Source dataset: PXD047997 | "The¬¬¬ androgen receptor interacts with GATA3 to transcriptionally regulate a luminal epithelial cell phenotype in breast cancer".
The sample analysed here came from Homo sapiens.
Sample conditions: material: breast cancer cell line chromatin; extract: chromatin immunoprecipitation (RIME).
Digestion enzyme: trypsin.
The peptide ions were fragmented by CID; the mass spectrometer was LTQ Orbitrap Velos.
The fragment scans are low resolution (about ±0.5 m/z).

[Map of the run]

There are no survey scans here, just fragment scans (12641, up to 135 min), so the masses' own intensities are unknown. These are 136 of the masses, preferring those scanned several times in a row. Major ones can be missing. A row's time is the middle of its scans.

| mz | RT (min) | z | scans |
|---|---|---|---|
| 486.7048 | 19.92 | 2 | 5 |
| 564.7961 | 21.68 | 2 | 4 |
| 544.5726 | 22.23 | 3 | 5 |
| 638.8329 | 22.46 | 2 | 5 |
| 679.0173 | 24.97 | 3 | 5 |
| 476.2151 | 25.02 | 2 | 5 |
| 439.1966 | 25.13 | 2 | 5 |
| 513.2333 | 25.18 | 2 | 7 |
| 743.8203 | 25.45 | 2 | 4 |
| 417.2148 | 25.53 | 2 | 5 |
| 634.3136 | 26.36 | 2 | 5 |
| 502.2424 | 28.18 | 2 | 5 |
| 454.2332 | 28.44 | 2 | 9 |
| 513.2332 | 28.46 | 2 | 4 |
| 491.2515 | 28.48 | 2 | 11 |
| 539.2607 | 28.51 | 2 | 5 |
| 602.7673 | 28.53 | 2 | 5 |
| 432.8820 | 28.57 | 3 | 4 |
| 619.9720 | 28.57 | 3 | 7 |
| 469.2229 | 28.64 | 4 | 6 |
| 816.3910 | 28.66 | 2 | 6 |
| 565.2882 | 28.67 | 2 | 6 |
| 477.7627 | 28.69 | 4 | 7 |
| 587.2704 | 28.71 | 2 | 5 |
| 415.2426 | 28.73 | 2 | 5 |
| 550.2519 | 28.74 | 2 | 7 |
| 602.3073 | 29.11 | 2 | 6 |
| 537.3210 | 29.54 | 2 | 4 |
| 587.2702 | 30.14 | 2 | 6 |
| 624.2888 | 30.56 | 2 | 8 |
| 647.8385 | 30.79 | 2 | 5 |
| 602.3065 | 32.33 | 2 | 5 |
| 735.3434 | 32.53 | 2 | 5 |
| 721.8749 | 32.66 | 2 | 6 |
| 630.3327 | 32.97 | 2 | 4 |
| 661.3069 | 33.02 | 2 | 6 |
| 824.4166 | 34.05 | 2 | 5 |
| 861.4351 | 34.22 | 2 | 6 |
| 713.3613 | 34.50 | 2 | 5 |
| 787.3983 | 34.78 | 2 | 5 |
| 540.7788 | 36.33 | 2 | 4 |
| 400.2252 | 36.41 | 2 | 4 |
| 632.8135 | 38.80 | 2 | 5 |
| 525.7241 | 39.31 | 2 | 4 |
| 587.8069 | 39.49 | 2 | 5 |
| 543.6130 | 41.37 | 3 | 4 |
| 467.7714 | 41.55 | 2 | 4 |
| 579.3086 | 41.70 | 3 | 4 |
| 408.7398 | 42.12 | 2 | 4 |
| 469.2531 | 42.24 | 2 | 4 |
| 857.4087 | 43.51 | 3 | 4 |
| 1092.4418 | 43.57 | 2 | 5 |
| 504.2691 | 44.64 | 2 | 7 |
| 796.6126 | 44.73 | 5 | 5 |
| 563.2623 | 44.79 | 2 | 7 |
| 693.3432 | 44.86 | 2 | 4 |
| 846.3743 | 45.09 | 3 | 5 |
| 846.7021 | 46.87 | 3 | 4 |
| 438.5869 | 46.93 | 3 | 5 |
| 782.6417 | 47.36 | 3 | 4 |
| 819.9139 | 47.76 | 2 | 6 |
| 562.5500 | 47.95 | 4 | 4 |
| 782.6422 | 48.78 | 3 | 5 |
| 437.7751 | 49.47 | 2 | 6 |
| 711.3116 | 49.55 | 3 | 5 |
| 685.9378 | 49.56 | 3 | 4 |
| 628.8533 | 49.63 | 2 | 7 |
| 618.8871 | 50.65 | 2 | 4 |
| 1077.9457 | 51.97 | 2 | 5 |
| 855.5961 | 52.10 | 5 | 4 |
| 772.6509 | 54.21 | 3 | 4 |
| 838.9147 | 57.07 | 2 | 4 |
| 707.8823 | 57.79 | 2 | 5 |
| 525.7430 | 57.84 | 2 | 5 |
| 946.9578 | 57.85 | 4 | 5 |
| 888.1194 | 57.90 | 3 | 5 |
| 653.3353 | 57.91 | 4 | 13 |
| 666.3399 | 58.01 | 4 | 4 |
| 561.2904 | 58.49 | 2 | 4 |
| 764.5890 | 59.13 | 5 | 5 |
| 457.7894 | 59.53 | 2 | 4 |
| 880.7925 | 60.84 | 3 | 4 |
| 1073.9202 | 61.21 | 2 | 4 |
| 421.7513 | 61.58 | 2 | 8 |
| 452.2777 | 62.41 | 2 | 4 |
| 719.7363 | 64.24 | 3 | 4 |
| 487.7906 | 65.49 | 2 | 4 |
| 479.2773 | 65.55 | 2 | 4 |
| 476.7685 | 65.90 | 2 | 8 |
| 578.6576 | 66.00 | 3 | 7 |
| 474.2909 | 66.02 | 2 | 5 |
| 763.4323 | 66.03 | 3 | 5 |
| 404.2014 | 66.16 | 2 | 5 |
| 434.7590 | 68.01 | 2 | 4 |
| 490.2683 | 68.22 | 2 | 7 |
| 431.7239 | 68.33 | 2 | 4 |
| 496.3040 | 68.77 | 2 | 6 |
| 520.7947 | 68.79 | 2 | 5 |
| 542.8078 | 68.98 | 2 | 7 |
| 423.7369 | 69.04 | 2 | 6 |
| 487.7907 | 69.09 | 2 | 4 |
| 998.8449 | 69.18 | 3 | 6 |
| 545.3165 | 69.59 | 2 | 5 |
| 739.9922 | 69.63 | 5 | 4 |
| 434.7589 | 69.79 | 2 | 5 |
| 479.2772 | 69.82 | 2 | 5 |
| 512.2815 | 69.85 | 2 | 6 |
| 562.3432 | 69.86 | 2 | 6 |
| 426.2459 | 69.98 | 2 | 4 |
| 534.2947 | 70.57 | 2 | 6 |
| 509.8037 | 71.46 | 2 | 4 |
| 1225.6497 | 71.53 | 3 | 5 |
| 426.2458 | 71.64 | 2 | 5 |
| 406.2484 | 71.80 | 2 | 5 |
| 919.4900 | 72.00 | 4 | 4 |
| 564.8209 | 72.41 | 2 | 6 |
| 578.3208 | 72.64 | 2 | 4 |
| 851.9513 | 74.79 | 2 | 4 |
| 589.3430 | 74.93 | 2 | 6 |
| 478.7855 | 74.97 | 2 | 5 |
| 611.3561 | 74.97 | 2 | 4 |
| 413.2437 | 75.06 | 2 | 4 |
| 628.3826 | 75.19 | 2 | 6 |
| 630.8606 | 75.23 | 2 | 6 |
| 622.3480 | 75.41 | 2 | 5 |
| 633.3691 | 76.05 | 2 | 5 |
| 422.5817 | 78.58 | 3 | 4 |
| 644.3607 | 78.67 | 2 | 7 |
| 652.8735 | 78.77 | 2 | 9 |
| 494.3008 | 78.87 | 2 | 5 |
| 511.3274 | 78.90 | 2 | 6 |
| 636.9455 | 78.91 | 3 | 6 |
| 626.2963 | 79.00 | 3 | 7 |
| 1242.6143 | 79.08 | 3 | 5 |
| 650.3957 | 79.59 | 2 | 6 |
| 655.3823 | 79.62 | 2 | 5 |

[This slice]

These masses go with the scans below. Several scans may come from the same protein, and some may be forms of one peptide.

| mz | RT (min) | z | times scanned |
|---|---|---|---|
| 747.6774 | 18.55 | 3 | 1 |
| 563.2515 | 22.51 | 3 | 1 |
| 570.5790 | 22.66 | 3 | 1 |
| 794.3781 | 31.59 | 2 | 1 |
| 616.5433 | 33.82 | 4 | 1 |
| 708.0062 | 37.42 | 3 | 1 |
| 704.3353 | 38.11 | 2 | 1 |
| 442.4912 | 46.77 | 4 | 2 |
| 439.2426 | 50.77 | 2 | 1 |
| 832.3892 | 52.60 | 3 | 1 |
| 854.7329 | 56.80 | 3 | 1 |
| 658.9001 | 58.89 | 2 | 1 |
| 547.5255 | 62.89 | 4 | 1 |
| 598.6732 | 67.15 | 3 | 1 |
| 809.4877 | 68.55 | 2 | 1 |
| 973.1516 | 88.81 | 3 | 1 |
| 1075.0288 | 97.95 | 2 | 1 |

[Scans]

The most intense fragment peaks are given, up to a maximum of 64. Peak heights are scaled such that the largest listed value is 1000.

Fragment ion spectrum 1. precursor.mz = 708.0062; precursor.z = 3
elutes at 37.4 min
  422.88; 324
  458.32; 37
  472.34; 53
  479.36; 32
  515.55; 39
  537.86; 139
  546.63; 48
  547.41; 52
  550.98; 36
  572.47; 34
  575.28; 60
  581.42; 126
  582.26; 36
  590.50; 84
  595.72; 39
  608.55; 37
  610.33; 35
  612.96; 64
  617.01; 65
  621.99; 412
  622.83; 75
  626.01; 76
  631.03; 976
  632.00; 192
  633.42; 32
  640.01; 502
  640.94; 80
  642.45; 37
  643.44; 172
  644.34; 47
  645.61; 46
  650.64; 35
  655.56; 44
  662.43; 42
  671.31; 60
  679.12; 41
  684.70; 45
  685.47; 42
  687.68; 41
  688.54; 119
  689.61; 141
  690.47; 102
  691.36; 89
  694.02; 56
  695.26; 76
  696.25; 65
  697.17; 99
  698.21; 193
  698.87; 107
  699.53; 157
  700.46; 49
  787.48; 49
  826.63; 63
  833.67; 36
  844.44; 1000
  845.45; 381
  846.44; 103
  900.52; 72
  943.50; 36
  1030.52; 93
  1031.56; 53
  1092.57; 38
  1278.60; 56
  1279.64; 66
Best candidate: ALRTDYN(+0.98)ASVSVPDSSGPER
Probability correct: 40%
Other candidates: nothing close
Protein: Heterogeneous nuclear ribonucleoprotein K (HNRNPK, P61978), if the peptide is right
Peak assignments: 844.44: y8; 631.03: b12-H2O^2; 640.01: b12^2; 845.45: y8 isotope; 422.88: y8^2; 537.86: b10-H2O^2; 581.42: b11-H2O^2; 688.54: b13^2; 1030.52: y10; 590.50: b11^2; 1278.60: b12; 1031.56: y10 isotope; 1092.57: b10; 458.32: y4; 943.50: y9

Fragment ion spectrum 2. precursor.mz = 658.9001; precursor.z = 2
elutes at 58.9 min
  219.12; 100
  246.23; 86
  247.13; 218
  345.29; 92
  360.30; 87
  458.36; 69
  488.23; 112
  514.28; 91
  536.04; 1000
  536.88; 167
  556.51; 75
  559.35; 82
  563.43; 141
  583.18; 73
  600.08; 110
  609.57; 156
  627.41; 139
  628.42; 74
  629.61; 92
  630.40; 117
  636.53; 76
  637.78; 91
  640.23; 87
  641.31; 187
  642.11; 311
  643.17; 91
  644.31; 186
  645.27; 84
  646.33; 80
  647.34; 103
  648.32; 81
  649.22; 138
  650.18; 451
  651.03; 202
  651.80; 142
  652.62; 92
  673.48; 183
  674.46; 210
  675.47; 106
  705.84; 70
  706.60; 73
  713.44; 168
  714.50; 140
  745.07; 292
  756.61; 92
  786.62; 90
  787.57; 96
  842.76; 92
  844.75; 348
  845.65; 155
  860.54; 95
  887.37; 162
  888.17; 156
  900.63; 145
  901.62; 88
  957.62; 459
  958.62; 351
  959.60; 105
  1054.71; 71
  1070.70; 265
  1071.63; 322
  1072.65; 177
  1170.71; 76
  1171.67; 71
Best candidate: VFIGNLNTLVVK
Probability correct: 99%
Other candidates: nothing close
Protein: Heterogeneous nuclear ribonucleoproteins C1/C2 (HNRNPC, P07910) (or a close relative)
Peak assignments: 536.04: y10^2; 957.62: y9; 650.18: prec-H2O^2; 958.62: y9 isotope; 1071.63: b10; 1070.70: y10; 247.13: b2; 644.31: b6; 673.48: y6; 1072.65: b10 isotope; 609.57: y11^2; 900.63: y8; 627.41: b6-NH3; 219.12: a2; 345.29: y3; 514.28: b5-NH3; 786.62: y7; 901.62: y8 isotope; 360.30: b3; 246.23: y2; 645.27: b6 isotope; 559.35: y5; 1170.71: b11; 628.42: b6-NH3 isotope; 1054.71: b10-NH3; 1171.67: b11 isotope; 458.36: y4

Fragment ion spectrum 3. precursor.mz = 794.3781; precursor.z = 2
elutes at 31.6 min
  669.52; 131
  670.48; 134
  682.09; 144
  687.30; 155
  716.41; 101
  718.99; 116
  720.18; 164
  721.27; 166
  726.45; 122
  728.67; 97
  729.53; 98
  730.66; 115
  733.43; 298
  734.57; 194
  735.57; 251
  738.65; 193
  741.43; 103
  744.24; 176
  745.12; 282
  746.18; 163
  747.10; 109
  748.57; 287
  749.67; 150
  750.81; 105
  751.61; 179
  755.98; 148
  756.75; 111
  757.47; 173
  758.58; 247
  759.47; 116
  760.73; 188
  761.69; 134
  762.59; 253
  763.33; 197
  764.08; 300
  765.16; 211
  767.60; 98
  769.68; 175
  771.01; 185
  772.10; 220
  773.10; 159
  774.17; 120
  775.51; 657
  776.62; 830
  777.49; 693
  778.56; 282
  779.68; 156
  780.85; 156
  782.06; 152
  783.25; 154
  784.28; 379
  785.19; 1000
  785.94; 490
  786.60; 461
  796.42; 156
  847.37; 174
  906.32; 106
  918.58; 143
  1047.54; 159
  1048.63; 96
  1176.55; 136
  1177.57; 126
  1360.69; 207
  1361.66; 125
Best candidate: no peptide assigned

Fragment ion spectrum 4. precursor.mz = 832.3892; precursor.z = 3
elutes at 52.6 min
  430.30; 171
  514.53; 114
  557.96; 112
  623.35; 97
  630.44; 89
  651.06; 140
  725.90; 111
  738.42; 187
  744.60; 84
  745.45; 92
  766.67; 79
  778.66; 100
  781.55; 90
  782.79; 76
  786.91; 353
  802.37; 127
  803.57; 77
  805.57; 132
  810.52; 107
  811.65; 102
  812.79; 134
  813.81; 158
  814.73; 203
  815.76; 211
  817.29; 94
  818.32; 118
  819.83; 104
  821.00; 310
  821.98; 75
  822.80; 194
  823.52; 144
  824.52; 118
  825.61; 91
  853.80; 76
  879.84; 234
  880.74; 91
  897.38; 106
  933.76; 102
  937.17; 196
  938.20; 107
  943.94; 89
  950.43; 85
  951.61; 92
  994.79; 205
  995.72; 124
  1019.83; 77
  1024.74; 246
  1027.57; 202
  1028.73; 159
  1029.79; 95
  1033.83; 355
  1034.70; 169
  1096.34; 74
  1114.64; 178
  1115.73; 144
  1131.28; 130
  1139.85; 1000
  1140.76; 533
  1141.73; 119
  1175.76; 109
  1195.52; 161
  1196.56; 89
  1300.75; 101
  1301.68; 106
Best candidate: YTDKDN(+0.98)GGMLVWSPYHSIPDAK
Probability correct: 90%
Other candidates: nothing close
Protein: REST corepressor 3 (RCOR3, Q9P2K3)
Peak assignments: 1139.85: b20^2; 1033.83: b18^2; 879.84: y16^2; 994.79: y18^2; 1027.57: y9; 937.17: y17^2; 822.80: y14^2; 738.42: b6; 1114.64: y10; 430.30: y4; 1195.52: b11; 1028.73: y9 isotope; 1115.73: y10 isotope; 651.06: y11^2; 514.53: y9^2; 557.96: y10^2; 725.90: b13-H2O^2; 933.76: b16^2; 1300.75: y11; 623.35: b5; 630.44: y6; 1196.56: b11 isotope; 1096.34: b10

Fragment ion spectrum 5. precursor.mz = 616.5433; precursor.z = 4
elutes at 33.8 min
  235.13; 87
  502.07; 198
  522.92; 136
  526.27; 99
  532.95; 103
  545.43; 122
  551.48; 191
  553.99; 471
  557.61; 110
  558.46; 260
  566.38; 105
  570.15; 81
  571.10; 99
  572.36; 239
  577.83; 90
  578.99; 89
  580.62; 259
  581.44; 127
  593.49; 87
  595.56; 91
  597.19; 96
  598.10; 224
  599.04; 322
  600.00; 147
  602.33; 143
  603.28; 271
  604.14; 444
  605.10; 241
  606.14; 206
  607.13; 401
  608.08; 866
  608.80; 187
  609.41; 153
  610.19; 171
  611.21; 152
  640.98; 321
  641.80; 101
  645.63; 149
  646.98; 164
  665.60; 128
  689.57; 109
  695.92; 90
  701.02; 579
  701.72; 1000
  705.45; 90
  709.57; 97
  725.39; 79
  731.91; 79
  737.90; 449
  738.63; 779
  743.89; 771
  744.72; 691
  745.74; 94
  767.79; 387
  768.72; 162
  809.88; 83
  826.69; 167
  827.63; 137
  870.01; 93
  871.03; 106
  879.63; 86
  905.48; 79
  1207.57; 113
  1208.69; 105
Best candidate: YAQYQASSFQESLREENEKR
Probability correct: 99%
Other candidates: nothing close
Protein: Lysine-specific demethylase 6A (KDM6A, O15550) (or a close relative)
Peak assignments: 743.89: y18^3; 604.14: y15^3; 767.79: y19^3; 580.62: y14^3 or y9^2; 551.48: y13^3; 826.69: y13^2; 646.98: y16^3; 645.63: y10^2; 526.27: b4; 709.57: y11^2; 870.01: y14^2; 695.92: b12^2; 235.13: b2; 725.39: b6; 905.48: y15^2

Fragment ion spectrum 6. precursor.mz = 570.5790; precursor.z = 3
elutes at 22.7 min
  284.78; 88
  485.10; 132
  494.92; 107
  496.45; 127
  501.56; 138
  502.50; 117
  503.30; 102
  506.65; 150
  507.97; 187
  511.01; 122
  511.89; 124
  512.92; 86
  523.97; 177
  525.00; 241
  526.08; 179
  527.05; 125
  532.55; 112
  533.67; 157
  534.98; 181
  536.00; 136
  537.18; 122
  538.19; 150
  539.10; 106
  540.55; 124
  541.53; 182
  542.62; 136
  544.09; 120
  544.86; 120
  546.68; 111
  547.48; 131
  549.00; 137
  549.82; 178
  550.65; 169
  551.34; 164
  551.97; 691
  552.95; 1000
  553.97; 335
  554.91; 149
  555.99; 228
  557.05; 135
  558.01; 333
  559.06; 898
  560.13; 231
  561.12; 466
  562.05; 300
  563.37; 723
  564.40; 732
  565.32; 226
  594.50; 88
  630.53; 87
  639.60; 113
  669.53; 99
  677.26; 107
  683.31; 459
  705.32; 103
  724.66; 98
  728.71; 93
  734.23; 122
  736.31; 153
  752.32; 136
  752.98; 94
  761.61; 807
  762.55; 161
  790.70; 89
Best candidate: no confident match

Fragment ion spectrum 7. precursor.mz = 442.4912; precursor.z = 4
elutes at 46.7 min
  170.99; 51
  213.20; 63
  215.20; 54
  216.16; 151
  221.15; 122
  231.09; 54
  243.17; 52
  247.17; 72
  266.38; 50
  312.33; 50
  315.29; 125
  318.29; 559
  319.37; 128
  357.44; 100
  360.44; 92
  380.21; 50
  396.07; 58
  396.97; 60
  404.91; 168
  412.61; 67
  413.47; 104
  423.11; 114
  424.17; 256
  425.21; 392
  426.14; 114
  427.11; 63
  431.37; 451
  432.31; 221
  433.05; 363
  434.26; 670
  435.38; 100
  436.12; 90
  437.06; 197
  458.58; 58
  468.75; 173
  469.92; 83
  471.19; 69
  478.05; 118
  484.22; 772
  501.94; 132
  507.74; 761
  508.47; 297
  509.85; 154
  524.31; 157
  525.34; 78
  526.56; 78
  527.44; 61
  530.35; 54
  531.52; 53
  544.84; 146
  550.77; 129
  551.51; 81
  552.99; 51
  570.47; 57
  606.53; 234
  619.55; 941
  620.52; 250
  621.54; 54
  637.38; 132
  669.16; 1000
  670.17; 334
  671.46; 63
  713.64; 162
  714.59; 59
Best candidate: KYGKDFQAIADVIGNK
Probability correct: 90%
Other candidates: nothing close
Protein: REST corepressor 3 (RCOR3, Q9P2K3)
Peak assignments: 669.16: b12^2; 619.55: b11^2; 484.22: b13^3; 434.26: b7^2; 318.29: y3; 431.37: y4; 216.16: y4^2; 530.35: y5; 243.17: y2-H2O

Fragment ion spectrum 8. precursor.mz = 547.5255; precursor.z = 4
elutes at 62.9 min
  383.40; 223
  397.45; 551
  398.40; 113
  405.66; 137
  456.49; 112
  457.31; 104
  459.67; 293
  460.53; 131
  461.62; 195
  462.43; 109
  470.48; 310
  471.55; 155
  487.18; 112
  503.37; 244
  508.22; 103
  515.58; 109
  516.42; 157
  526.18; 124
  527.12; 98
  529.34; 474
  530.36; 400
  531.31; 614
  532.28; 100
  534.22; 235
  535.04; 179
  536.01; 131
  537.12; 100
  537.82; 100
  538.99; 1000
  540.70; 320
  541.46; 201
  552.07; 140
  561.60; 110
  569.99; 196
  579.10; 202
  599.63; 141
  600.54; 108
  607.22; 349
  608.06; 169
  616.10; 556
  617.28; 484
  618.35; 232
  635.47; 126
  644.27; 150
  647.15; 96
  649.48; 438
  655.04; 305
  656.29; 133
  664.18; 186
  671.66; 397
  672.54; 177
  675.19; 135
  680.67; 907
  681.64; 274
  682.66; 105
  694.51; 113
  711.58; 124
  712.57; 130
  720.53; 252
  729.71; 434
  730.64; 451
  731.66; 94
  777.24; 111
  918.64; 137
Best candidate: EKHGYNVEQALGMLFWHK
Probability correct: 99%
Other candidates: nothing close
Protein: REST corepressor 3 (RCOR3, Q9P2K3)
Peak assignments: 680.67: y11^2; 616.10: y10^2; 730.64: y5; 729.71: b13^2 or b6; 470.48: y3; 579.10: b10^2; 664.18: b12^2; 552.07: y9^2; 918.64: y7; 712.57: y5-H2O or b6-NH3; 731.66: y5 isotope

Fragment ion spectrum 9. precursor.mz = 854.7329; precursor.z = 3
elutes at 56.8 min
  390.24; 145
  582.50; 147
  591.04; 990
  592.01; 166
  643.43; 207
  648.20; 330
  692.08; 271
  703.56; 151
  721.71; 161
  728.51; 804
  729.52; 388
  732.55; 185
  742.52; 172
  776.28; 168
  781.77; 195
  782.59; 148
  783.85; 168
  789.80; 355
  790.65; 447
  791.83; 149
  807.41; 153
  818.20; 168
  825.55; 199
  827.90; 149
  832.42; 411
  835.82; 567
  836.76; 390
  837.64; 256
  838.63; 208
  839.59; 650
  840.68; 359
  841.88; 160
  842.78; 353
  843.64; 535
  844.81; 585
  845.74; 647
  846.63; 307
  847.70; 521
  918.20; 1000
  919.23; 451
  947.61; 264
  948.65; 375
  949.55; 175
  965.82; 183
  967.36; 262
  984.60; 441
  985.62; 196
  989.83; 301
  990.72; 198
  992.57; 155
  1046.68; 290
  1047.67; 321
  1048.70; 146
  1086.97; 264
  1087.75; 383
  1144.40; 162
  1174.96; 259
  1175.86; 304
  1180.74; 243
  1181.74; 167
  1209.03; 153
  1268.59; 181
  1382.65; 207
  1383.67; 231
Best candidate: DMEKLDEMEFNPVQQPQLNEK
Probability correct: 99%
Other candidates: nothing close
Protein: WW domain-binding protein 11 (WBP11, Q9Y2W2)
Peak assignments: 918.20: b15^2; 591.04: y10^2; 728.51: y6; 984.60: y8; 729.52: y6 isotope; 789.80: b13^2; 648.20: y11^2; 692.08: b11^2; 1086.97: b18^2; 1180.74: y10; 1382.65: b11; 985.62: y8 isotope; 1268.59: b10; 1181.74: y10 isotope; 1144.40: b19^2; 721.71: y12^2; 992.57: b8; 1209.03: b20^2; 390.24: y3

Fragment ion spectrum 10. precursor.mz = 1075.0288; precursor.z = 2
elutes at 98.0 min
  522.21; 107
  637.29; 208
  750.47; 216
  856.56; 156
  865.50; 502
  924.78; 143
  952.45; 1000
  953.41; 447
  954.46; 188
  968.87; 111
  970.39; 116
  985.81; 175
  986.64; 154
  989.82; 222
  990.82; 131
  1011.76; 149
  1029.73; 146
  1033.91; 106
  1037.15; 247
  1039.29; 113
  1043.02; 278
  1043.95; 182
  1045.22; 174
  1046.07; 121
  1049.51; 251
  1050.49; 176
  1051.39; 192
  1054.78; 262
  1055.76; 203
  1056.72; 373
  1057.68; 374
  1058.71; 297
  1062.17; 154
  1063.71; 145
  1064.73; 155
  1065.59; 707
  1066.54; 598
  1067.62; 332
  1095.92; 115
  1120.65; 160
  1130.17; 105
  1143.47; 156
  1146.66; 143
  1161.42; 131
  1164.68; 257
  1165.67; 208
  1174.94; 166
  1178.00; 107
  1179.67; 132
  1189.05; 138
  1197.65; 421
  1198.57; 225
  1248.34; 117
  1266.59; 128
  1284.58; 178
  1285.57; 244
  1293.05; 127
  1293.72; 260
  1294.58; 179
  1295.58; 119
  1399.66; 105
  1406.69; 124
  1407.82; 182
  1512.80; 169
Best candidate: GQTVEDLLEVLSDIDEMSR
Probability correct: 90%
Other candidates: nothing close
Protein: Integrator complex subunit 1 (INTS1, Q8N201)
Peak assignments: 952.45: y8; 1065.59: y9; 865.50: y7; 953.41: y8 isotope; 1197.65: b11; 1293.72: y11; 1164.68: y10; 1198.57: b11 isotope; 750.47: y6; 637.29: y5; 1165.67: y10 isotope; 1294.58: y11 isotope; 1512.80: b14; 856.56: b8; 1146.66: y10-H2O; 1179.67: b11-H2O; 1406.69: y12; 522.21: y4; 1399.66: b13

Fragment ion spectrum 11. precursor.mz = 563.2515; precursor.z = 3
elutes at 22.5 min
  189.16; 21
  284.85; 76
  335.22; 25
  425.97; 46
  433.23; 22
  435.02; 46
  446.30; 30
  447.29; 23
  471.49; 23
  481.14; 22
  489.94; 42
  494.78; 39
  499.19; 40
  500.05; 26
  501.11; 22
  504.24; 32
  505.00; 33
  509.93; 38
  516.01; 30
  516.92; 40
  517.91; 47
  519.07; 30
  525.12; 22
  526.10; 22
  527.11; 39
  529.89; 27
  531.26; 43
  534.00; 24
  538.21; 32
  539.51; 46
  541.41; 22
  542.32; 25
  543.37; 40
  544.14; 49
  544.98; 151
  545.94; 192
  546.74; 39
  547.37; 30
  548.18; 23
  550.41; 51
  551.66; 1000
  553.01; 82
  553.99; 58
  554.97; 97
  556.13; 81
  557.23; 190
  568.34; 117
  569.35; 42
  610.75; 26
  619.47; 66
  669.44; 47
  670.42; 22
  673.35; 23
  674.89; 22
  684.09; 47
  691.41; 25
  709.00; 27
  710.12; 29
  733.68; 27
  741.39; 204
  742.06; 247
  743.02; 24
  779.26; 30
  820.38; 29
Best candidate: STDEEEEAQTPQAPR
Probability correct: 99%
Other candidates: nothing close
Protein: REST corepressor 3 (RCOR3, Q9P2K3)
Peak assignments: 551.66: b10-H2O^2; 741.39: y13-H2O^2; 557.23: prec-H2O^3; 568.34: y5; 554.97: y10-H2O^2; 669.44: y6; 569.35: y5 isotope; 820.38: b7; 670.42: y6 isotope; 433.23: b4; 189.16: b2

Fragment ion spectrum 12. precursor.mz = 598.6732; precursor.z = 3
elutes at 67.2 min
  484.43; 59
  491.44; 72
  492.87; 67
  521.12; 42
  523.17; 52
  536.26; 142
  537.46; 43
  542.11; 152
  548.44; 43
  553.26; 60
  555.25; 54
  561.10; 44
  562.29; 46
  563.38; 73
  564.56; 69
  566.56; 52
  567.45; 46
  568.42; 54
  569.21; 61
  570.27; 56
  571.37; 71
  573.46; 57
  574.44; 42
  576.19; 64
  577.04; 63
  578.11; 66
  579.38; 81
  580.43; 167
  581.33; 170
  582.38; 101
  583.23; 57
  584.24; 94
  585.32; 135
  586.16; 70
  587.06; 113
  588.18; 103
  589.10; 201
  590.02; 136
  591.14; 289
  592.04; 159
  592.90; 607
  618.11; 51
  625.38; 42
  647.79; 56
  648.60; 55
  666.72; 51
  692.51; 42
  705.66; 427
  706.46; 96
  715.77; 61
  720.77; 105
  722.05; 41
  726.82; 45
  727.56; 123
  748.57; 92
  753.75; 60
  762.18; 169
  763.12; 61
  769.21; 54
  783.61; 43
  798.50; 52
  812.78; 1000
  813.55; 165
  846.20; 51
Best candidate: no confident match

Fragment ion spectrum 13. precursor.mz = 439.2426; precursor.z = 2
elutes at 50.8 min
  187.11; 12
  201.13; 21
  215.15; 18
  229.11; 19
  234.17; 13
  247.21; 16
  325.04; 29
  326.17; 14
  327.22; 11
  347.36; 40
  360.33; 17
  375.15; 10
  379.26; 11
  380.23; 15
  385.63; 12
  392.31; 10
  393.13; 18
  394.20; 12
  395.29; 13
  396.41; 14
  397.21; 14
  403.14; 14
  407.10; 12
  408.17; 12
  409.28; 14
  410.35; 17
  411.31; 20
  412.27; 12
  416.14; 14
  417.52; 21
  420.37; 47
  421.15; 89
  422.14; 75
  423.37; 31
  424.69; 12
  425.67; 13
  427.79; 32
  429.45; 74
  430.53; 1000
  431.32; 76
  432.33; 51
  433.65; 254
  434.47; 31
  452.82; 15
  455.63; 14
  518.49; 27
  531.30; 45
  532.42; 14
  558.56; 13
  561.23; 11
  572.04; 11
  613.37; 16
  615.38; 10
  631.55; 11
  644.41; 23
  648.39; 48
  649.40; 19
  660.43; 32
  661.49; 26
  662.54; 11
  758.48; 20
Compared with scan 2, the neutral mass is about 439.31 Da lighter. Shared peaks include scan 2's b6. Moved by the same mass: scan 2's y7 to 347.36 (y3 here), y9 to 518.49 (y5 here).
Best candidate: VFIGNLNT
Probability correct: 65%
Other candidates: nothing close
Protein: Heterogeneous nuclear ribonucleoproteins C1/C2 (HNRNPC, P07910) (or a close relative), if the peptide is right
Peak assignments: 430.53: prec-H2O^2; 531.30: b5; 347.36: y3; 518.49: y5; 644.41: b6; 417.52: b4; 758.48: b7; 532.42: b5 isotope

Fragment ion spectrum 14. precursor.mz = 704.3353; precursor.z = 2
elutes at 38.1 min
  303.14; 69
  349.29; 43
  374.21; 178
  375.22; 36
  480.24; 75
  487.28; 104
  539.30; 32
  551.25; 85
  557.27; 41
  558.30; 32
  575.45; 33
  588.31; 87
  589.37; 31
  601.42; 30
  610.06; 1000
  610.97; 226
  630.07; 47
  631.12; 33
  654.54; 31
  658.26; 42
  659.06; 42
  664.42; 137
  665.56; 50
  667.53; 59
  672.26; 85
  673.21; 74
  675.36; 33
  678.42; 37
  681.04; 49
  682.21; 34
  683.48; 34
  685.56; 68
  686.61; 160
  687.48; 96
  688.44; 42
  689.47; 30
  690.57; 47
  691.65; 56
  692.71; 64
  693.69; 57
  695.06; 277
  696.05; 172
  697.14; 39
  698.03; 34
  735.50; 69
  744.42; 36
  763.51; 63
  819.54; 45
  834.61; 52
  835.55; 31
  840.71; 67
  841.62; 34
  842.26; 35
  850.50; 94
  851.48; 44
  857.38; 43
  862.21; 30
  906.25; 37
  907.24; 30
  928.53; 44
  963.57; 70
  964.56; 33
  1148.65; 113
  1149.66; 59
Best candidate: MQGQEAVLAMSSR
Probability correct: 85%
Other candidates: nothing close
Protein: Splicing factor 3B subunit 3 (SF3B3, Q15393)
Peak assignments: 664.42: y6; 1148.65: y11; 551.25: y5; 480.24: y4; 963.57: y9; 763.51: y7; 1149.66: y11 isotope; 834.61: y8; 665.56: y6 isotope; 928.53: b9; 349.29: y3; 557.27: b5-NH3; 744.42: b7; 964.56: y9 isotope; 835.55: y8 isotope

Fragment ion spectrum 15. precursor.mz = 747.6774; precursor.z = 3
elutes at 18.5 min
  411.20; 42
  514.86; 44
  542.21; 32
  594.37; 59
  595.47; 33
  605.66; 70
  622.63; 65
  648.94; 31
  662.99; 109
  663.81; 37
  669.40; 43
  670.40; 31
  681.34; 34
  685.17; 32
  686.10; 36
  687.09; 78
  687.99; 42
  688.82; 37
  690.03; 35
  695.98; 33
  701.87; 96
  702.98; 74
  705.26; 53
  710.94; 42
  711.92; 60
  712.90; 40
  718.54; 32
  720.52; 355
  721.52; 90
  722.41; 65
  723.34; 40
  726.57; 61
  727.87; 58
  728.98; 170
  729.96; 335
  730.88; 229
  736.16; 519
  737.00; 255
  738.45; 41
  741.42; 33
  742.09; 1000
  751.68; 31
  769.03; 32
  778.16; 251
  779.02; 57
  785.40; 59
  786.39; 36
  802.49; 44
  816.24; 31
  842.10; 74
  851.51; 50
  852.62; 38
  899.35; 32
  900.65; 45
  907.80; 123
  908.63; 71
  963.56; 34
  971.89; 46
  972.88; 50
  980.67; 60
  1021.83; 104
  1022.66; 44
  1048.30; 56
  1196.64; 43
Best candidate: QAVEMKN(+0.98)DKSEEEQSSSSVK
Probability correct: 99%
Other candidates: nothing close
Protein: Heterogeneous nuclear ribonucleoproteins C1/C2 (HNRNPC, P07910)
Peak assignments: 742.09: prec-H2O^3; 720.52: y13^2; 778.16: y14^2; 907.80: y16^2; 662.99: y12^2; 1021.83: y18^2; 842.10: y15^2; 594.37: y6; 785.40: b7-NH3; 851.51: y8; 802.49: b7; 1196.64: y11; 669.40: b6-H2O; 786.39: b7-NH3 isotope; 695.98: b12^2

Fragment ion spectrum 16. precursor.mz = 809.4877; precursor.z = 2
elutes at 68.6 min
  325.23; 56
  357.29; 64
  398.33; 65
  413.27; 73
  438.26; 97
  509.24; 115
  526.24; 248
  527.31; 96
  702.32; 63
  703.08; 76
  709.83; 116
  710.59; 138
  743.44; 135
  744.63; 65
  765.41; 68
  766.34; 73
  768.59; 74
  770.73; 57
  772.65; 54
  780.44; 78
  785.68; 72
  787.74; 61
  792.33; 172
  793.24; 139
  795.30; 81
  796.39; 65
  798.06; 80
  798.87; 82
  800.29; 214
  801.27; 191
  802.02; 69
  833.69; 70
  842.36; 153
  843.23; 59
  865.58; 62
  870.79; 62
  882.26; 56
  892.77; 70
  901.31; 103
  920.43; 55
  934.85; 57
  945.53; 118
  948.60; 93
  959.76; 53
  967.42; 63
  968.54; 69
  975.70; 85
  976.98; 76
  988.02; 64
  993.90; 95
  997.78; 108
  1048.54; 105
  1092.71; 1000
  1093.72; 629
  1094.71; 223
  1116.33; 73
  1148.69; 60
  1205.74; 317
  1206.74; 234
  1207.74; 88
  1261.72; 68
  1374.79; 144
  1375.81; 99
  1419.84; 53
Best candidate: LKAVNSIISIVFGTR
Probability correct: 55%
Other candidates: nothing close
Protein: Transcription elongation factor, mitochondrial (TEFM, Q96QE5), if the peptide is right
Peak assignments: 1092.71: y10; 1093.72: y10 isotope; 526.24: b5; 800.29: prec-H2O^2; 509.24: b5-NH3; 527.31: b5 isotope

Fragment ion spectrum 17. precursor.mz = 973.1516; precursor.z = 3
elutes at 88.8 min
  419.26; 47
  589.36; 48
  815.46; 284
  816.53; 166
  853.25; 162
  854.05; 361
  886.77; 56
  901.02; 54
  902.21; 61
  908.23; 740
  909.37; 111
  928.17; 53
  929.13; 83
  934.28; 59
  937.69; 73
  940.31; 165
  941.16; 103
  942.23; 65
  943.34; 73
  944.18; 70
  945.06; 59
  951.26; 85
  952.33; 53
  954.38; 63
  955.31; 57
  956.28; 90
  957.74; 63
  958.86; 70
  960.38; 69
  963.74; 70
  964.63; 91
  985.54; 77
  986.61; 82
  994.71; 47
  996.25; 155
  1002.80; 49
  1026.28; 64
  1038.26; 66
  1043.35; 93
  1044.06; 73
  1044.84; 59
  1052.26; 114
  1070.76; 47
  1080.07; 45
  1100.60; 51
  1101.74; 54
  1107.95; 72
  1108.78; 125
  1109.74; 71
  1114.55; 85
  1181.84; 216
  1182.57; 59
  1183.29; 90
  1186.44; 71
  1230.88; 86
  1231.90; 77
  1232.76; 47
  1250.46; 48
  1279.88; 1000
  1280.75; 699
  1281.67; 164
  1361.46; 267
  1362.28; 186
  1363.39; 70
Best candidate: VPYPVFESNPEFLYVEGLPEGIPFR with a sodium ion in place of a proton (+21.982 Da); the site is not settled
Probability correct: 90%
Other candidates: nothing close
Protein: General transcription factor II-I (GTF2I, P78347)
Peak assignments: 1279.88: y22^2; 854.05: b7; 815.46: y7; 1361.46: y23^2; 1181.84: y20^2; 816.53: y7 isotope; 853.25: b14^2; 1052.26: b18^2; 1230.88: y21^2; 1114.55: y10; 986.61: b17-H2O^2; 985.54: y9; 1107.95: y19^2; 1100.60: b19^2; 589.36: y5; 419.26: y3

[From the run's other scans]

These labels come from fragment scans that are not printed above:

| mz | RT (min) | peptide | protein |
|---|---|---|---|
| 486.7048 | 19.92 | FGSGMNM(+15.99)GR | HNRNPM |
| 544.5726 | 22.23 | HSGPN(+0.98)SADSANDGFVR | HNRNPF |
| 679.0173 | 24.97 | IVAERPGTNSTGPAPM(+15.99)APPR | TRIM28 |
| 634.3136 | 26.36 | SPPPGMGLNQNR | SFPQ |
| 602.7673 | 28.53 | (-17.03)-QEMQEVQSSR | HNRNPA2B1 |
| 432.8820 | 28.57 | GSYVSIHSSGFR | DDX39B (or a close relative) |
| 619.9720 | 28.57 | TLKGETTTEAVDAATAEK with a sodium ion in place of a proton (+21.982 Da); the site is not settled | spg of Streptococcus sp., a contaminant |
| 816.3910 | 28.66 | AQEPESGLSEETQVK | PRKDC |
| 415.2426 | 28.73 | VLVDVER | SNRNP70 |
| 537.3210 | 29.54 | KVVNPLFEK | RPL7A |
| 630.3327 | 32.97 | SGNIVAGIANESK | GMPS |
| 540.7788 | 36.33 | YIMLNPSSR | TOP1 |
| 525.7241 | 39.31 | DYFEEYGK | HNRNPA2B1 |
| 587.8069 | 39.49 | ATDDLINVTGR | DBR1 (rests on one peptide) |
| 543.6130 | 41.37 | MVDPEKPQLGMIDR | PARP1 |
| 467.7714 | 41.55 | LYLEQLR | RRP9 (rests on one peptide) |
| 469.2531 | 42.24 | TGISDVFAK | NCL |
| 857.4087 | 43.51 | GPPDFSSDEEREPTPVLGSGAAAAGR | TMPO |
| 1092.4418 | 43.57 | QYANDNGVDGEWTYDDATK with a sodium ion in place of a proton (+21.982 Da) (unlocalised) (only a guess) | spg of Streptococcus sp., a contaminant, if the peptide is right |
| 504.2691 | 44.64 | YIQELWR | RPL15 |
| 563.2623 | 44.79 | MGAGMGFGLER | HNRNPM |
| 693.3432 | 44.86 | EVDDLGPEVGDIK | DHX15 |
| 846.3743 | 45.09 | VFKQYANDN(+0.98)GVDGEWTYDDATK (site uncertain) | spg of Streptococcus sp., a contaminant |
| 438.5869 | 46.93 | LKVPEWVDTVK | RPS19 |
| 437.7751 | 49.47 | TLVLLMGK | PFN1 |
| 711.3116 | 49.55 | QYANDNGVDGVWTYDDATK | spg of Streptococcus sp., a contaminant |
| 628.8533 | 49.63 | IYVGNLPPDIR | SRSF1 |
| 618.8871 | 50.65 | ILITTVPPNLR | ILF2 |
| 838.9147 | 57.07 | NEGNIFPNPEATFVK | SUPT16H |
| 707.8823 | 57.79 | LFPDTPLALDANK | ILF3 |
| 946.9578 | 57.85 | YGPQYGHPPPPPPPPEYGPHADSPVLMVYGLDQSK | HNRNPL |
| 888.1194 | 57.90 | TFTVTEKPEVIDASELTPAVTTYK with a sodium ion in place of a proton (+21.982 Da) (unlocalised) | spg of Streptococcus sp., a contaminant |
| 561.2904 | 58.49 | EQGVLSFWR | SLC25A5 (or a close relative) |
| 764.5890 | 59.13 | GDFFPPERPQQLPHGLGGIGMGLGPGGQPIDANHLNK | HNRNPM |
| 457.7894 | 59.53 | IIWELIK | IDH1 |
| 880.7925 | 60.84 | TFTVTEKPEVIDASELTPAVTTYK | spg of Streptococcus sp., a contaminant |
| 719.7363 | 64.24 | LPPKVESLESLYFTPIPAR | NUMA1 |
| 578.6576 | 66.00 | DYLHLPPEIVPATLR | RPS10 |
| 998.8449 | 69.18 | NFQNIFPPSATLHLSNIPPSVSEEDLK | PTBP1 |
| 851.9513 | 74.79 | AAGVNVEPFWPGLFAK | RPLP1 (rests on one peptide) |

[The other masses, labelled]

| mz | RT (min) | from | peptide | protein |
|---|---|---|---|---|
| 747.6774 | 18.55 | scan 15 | QAVEMKN(+0.98)DKSEEEQSSSSVK | HNRNPC |
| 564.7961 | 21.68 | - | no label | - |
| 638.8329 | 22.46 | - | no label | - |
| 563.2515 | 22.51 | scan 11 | STDEEEEAQTPQAPR | RCOR3 |
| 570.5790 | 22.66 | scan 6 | no label | - |
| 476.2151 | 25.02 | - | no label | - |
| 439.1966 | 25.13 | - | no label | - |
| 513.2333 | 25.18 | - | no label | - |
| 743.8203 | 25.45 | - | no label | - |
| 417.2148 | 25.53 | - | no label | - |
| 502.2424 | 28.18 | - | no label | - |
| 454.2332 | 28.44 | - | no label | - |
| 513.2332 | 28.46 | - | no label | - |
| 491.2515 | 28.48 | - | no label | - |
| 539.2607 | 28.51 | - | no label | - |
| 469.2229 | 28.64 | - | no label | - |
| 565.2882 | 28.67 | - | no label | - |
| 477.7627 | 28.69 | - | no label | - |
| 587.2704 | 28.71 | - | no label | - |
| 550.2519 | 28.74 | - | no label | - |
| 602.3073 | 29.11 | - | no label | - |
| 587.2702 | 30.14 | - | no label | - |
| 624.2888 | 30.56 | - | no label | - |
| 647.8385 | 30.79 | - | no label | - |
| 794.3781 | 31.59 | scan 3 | no label | - |
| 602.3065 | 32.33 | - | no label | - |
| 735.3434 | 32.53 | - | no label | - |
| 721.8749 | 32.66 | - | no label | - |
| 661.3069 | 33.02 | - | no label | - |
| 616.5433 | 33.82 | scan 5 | YAQYQASSFQESLREENEKR | KDM6A (or a close relative) |
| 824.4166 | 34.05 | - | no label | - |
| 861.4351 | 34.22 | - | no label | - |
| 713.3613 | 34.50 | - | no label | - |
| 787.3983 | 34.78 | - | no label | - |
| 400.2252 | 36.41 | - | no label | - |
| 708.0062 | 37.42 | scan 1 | ALRTDYN(+0.98)ASVSVPDSSGPER (only a guess) | HNRNPK, if the peptide is right |
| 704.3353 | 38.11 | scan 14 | MQGQEAVLAMSSR | SF3B3 |
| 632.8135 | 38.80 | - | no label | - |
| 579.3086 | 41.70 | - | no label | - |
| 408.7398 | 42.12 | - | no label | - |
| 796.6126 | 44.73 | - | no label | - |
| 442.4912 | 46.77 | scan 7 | KYGKDFQAIADVIGNK | RCOR3 |
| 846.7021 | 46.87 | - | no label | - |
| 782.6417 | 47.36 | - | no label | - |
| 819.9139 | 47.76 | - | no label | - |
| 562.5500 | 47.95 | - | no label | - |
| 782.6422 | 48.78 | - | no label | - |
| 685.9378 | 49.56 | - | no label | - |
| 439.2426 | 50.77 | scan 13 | VFIGNLNT (uncertain) | HNRNPC (or a close relative), if the peptide is right |
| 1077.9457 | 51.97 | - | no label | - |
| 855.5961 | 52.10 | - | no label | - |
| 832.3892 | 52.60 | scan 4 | YTDKDN(+0.98)GGMLVWSPYHSIPDAK | RCOR3 |
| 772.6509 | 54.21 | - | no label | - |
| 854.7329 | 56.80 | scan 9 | DMEKLDEMEFNPVQQPQLNEK | WBP11 |
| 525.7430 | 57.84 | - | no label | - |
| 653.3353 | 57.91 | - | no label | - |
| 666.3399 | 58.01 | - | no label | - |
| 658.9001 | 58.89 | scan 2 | VFIGNLNTLVVK | HNRNPC (or a close relative) |
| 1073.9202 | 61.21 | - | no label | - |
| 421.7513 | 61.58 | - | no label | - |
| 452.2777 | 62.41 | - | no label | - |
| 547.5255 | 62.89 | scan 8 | EKHGYNVEQALGMLFWHK | RCOR3 |
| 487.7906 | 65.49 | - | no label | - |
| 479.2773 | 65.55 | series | likely an ethoxylated polymer, in a series with steps of C2H4O | - |
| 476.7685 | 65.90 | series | likely an ethoxylated polymer, in a series with steps of C2H4O | - |
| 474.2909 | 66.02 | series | likely an ethoxylated polymer, in a series with steps of C2H4O | - |
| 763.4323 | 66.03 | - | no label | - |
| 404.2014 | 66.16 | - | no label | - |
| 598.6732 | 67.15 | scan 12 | no label | - |
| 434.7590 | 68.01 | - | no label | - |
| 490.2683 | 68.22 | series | likely an ethoxylated polymer, in a series with steps of C2H4O | - |
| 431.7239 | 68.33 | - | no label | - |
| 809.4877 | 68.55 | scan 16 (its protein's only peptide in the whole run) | LKAVNSIISIVFGTR (uncertain) | TEFM, if the peptide is right (rests on one peptide) |
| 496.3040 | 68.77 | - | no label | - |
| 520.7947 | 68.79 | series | likely an ethoxylated polymer, in a series with steps of C2H4O | - |
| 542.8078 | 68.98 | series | likely an ethoxylated polymer, in a series with steps of C2H4O | - |
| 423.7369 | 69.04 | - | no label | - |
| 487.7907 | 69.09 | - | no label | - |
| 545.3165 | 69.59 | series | likely an ethoxylated polymer, in a series with steps of C2H4O | - |
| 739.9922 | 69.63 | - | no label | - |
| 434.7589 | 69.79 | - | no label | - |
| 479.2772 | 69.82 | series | likely an ethoxylated polymer, in a series with steps of C2H4O | - |
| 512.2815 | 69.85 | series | likely an ethoxylated polymer, in a series with steps of C2H4O | - |
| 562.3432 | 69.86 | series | likely an ethoxylated polymer, in a series with steps of C2H4O | - |
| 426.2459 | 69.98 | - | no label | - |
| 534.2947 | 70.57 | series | likely an ethoxylated polymer, in a series with steps of C2H4O | - |
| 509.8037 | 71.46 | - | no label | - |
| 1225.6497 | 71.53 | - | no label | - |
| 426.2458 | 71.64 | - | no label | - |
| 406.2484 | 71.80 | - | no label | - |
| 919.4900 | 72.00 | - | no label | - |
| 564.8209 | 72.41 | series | likely an ethoxylated polymer, in a series with steps of C2H4O | - |
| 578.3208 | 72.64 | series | likely an ethoxylated polymer, in a series with steps of C2H4O | - |
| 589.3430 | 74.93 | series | likely an ethoxylated polymer, in a series with steps of C2H4O | - |
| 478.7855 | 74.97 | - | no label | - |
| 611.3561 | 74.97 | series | likely an ethoxylated polymer, in a series with steps of C2H4O | - |
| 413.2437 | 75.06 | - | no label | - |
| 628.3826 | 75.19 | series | likely an ethoxylated polymer, in a series with steps of C2H4O | - |
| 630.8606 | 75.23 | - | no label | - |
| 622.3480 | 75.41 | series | likely an ethoxylated polymer, in a series with steps of C2H4O | - |
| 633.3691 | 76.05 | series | likely an ethoxylated polymer, in a series with steps of C2H4O | - |
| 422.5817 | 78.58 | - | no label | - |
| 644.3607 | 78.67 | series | likely an ethoxylated polymer, in a series with steps of C2H4O | - |
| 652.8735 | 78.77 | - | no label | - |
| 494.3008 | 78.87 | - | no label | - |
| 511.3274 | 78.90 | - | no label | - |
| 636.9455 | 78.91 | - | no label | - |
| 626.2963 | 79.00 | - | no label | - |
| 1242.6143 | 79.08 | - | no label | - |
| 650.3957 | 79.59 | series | likely an ethoxylated polymer, in a series with steps of C2H4O | - |
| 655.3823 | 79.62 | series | likely an ethoxylated polymer, in a series with steps of C2H4O | - |
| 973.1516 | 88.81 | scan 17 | VPYPVFESNPEFLYVEGLPEGIPFR, carrying a sodium ion in place of a proton (+21.982 Da) at an undetermined site | GTF2I |
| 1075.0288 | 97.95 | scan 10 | GQTVEDLLEVLSDIDEMSR | INTS1 |

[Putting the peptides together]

- Scans 2 and 15: 2 peptides of Heterogeneous nuclear ribonucleoproteins C1/C2 (HNRNPC, P07910). These scans cover residues 18-29 and 224-243 of its 306 residues. 1 of the peptides could also come from a close relative. Scan 13 may belong here too.
- Scans 4, 7, 8 and 11: 4 peptides of REST corepressor 3 (RCOR3, Q9P2K3). These scans cover residues 21-42, 52-69, 304-319 and 375-389 of its 495 residues.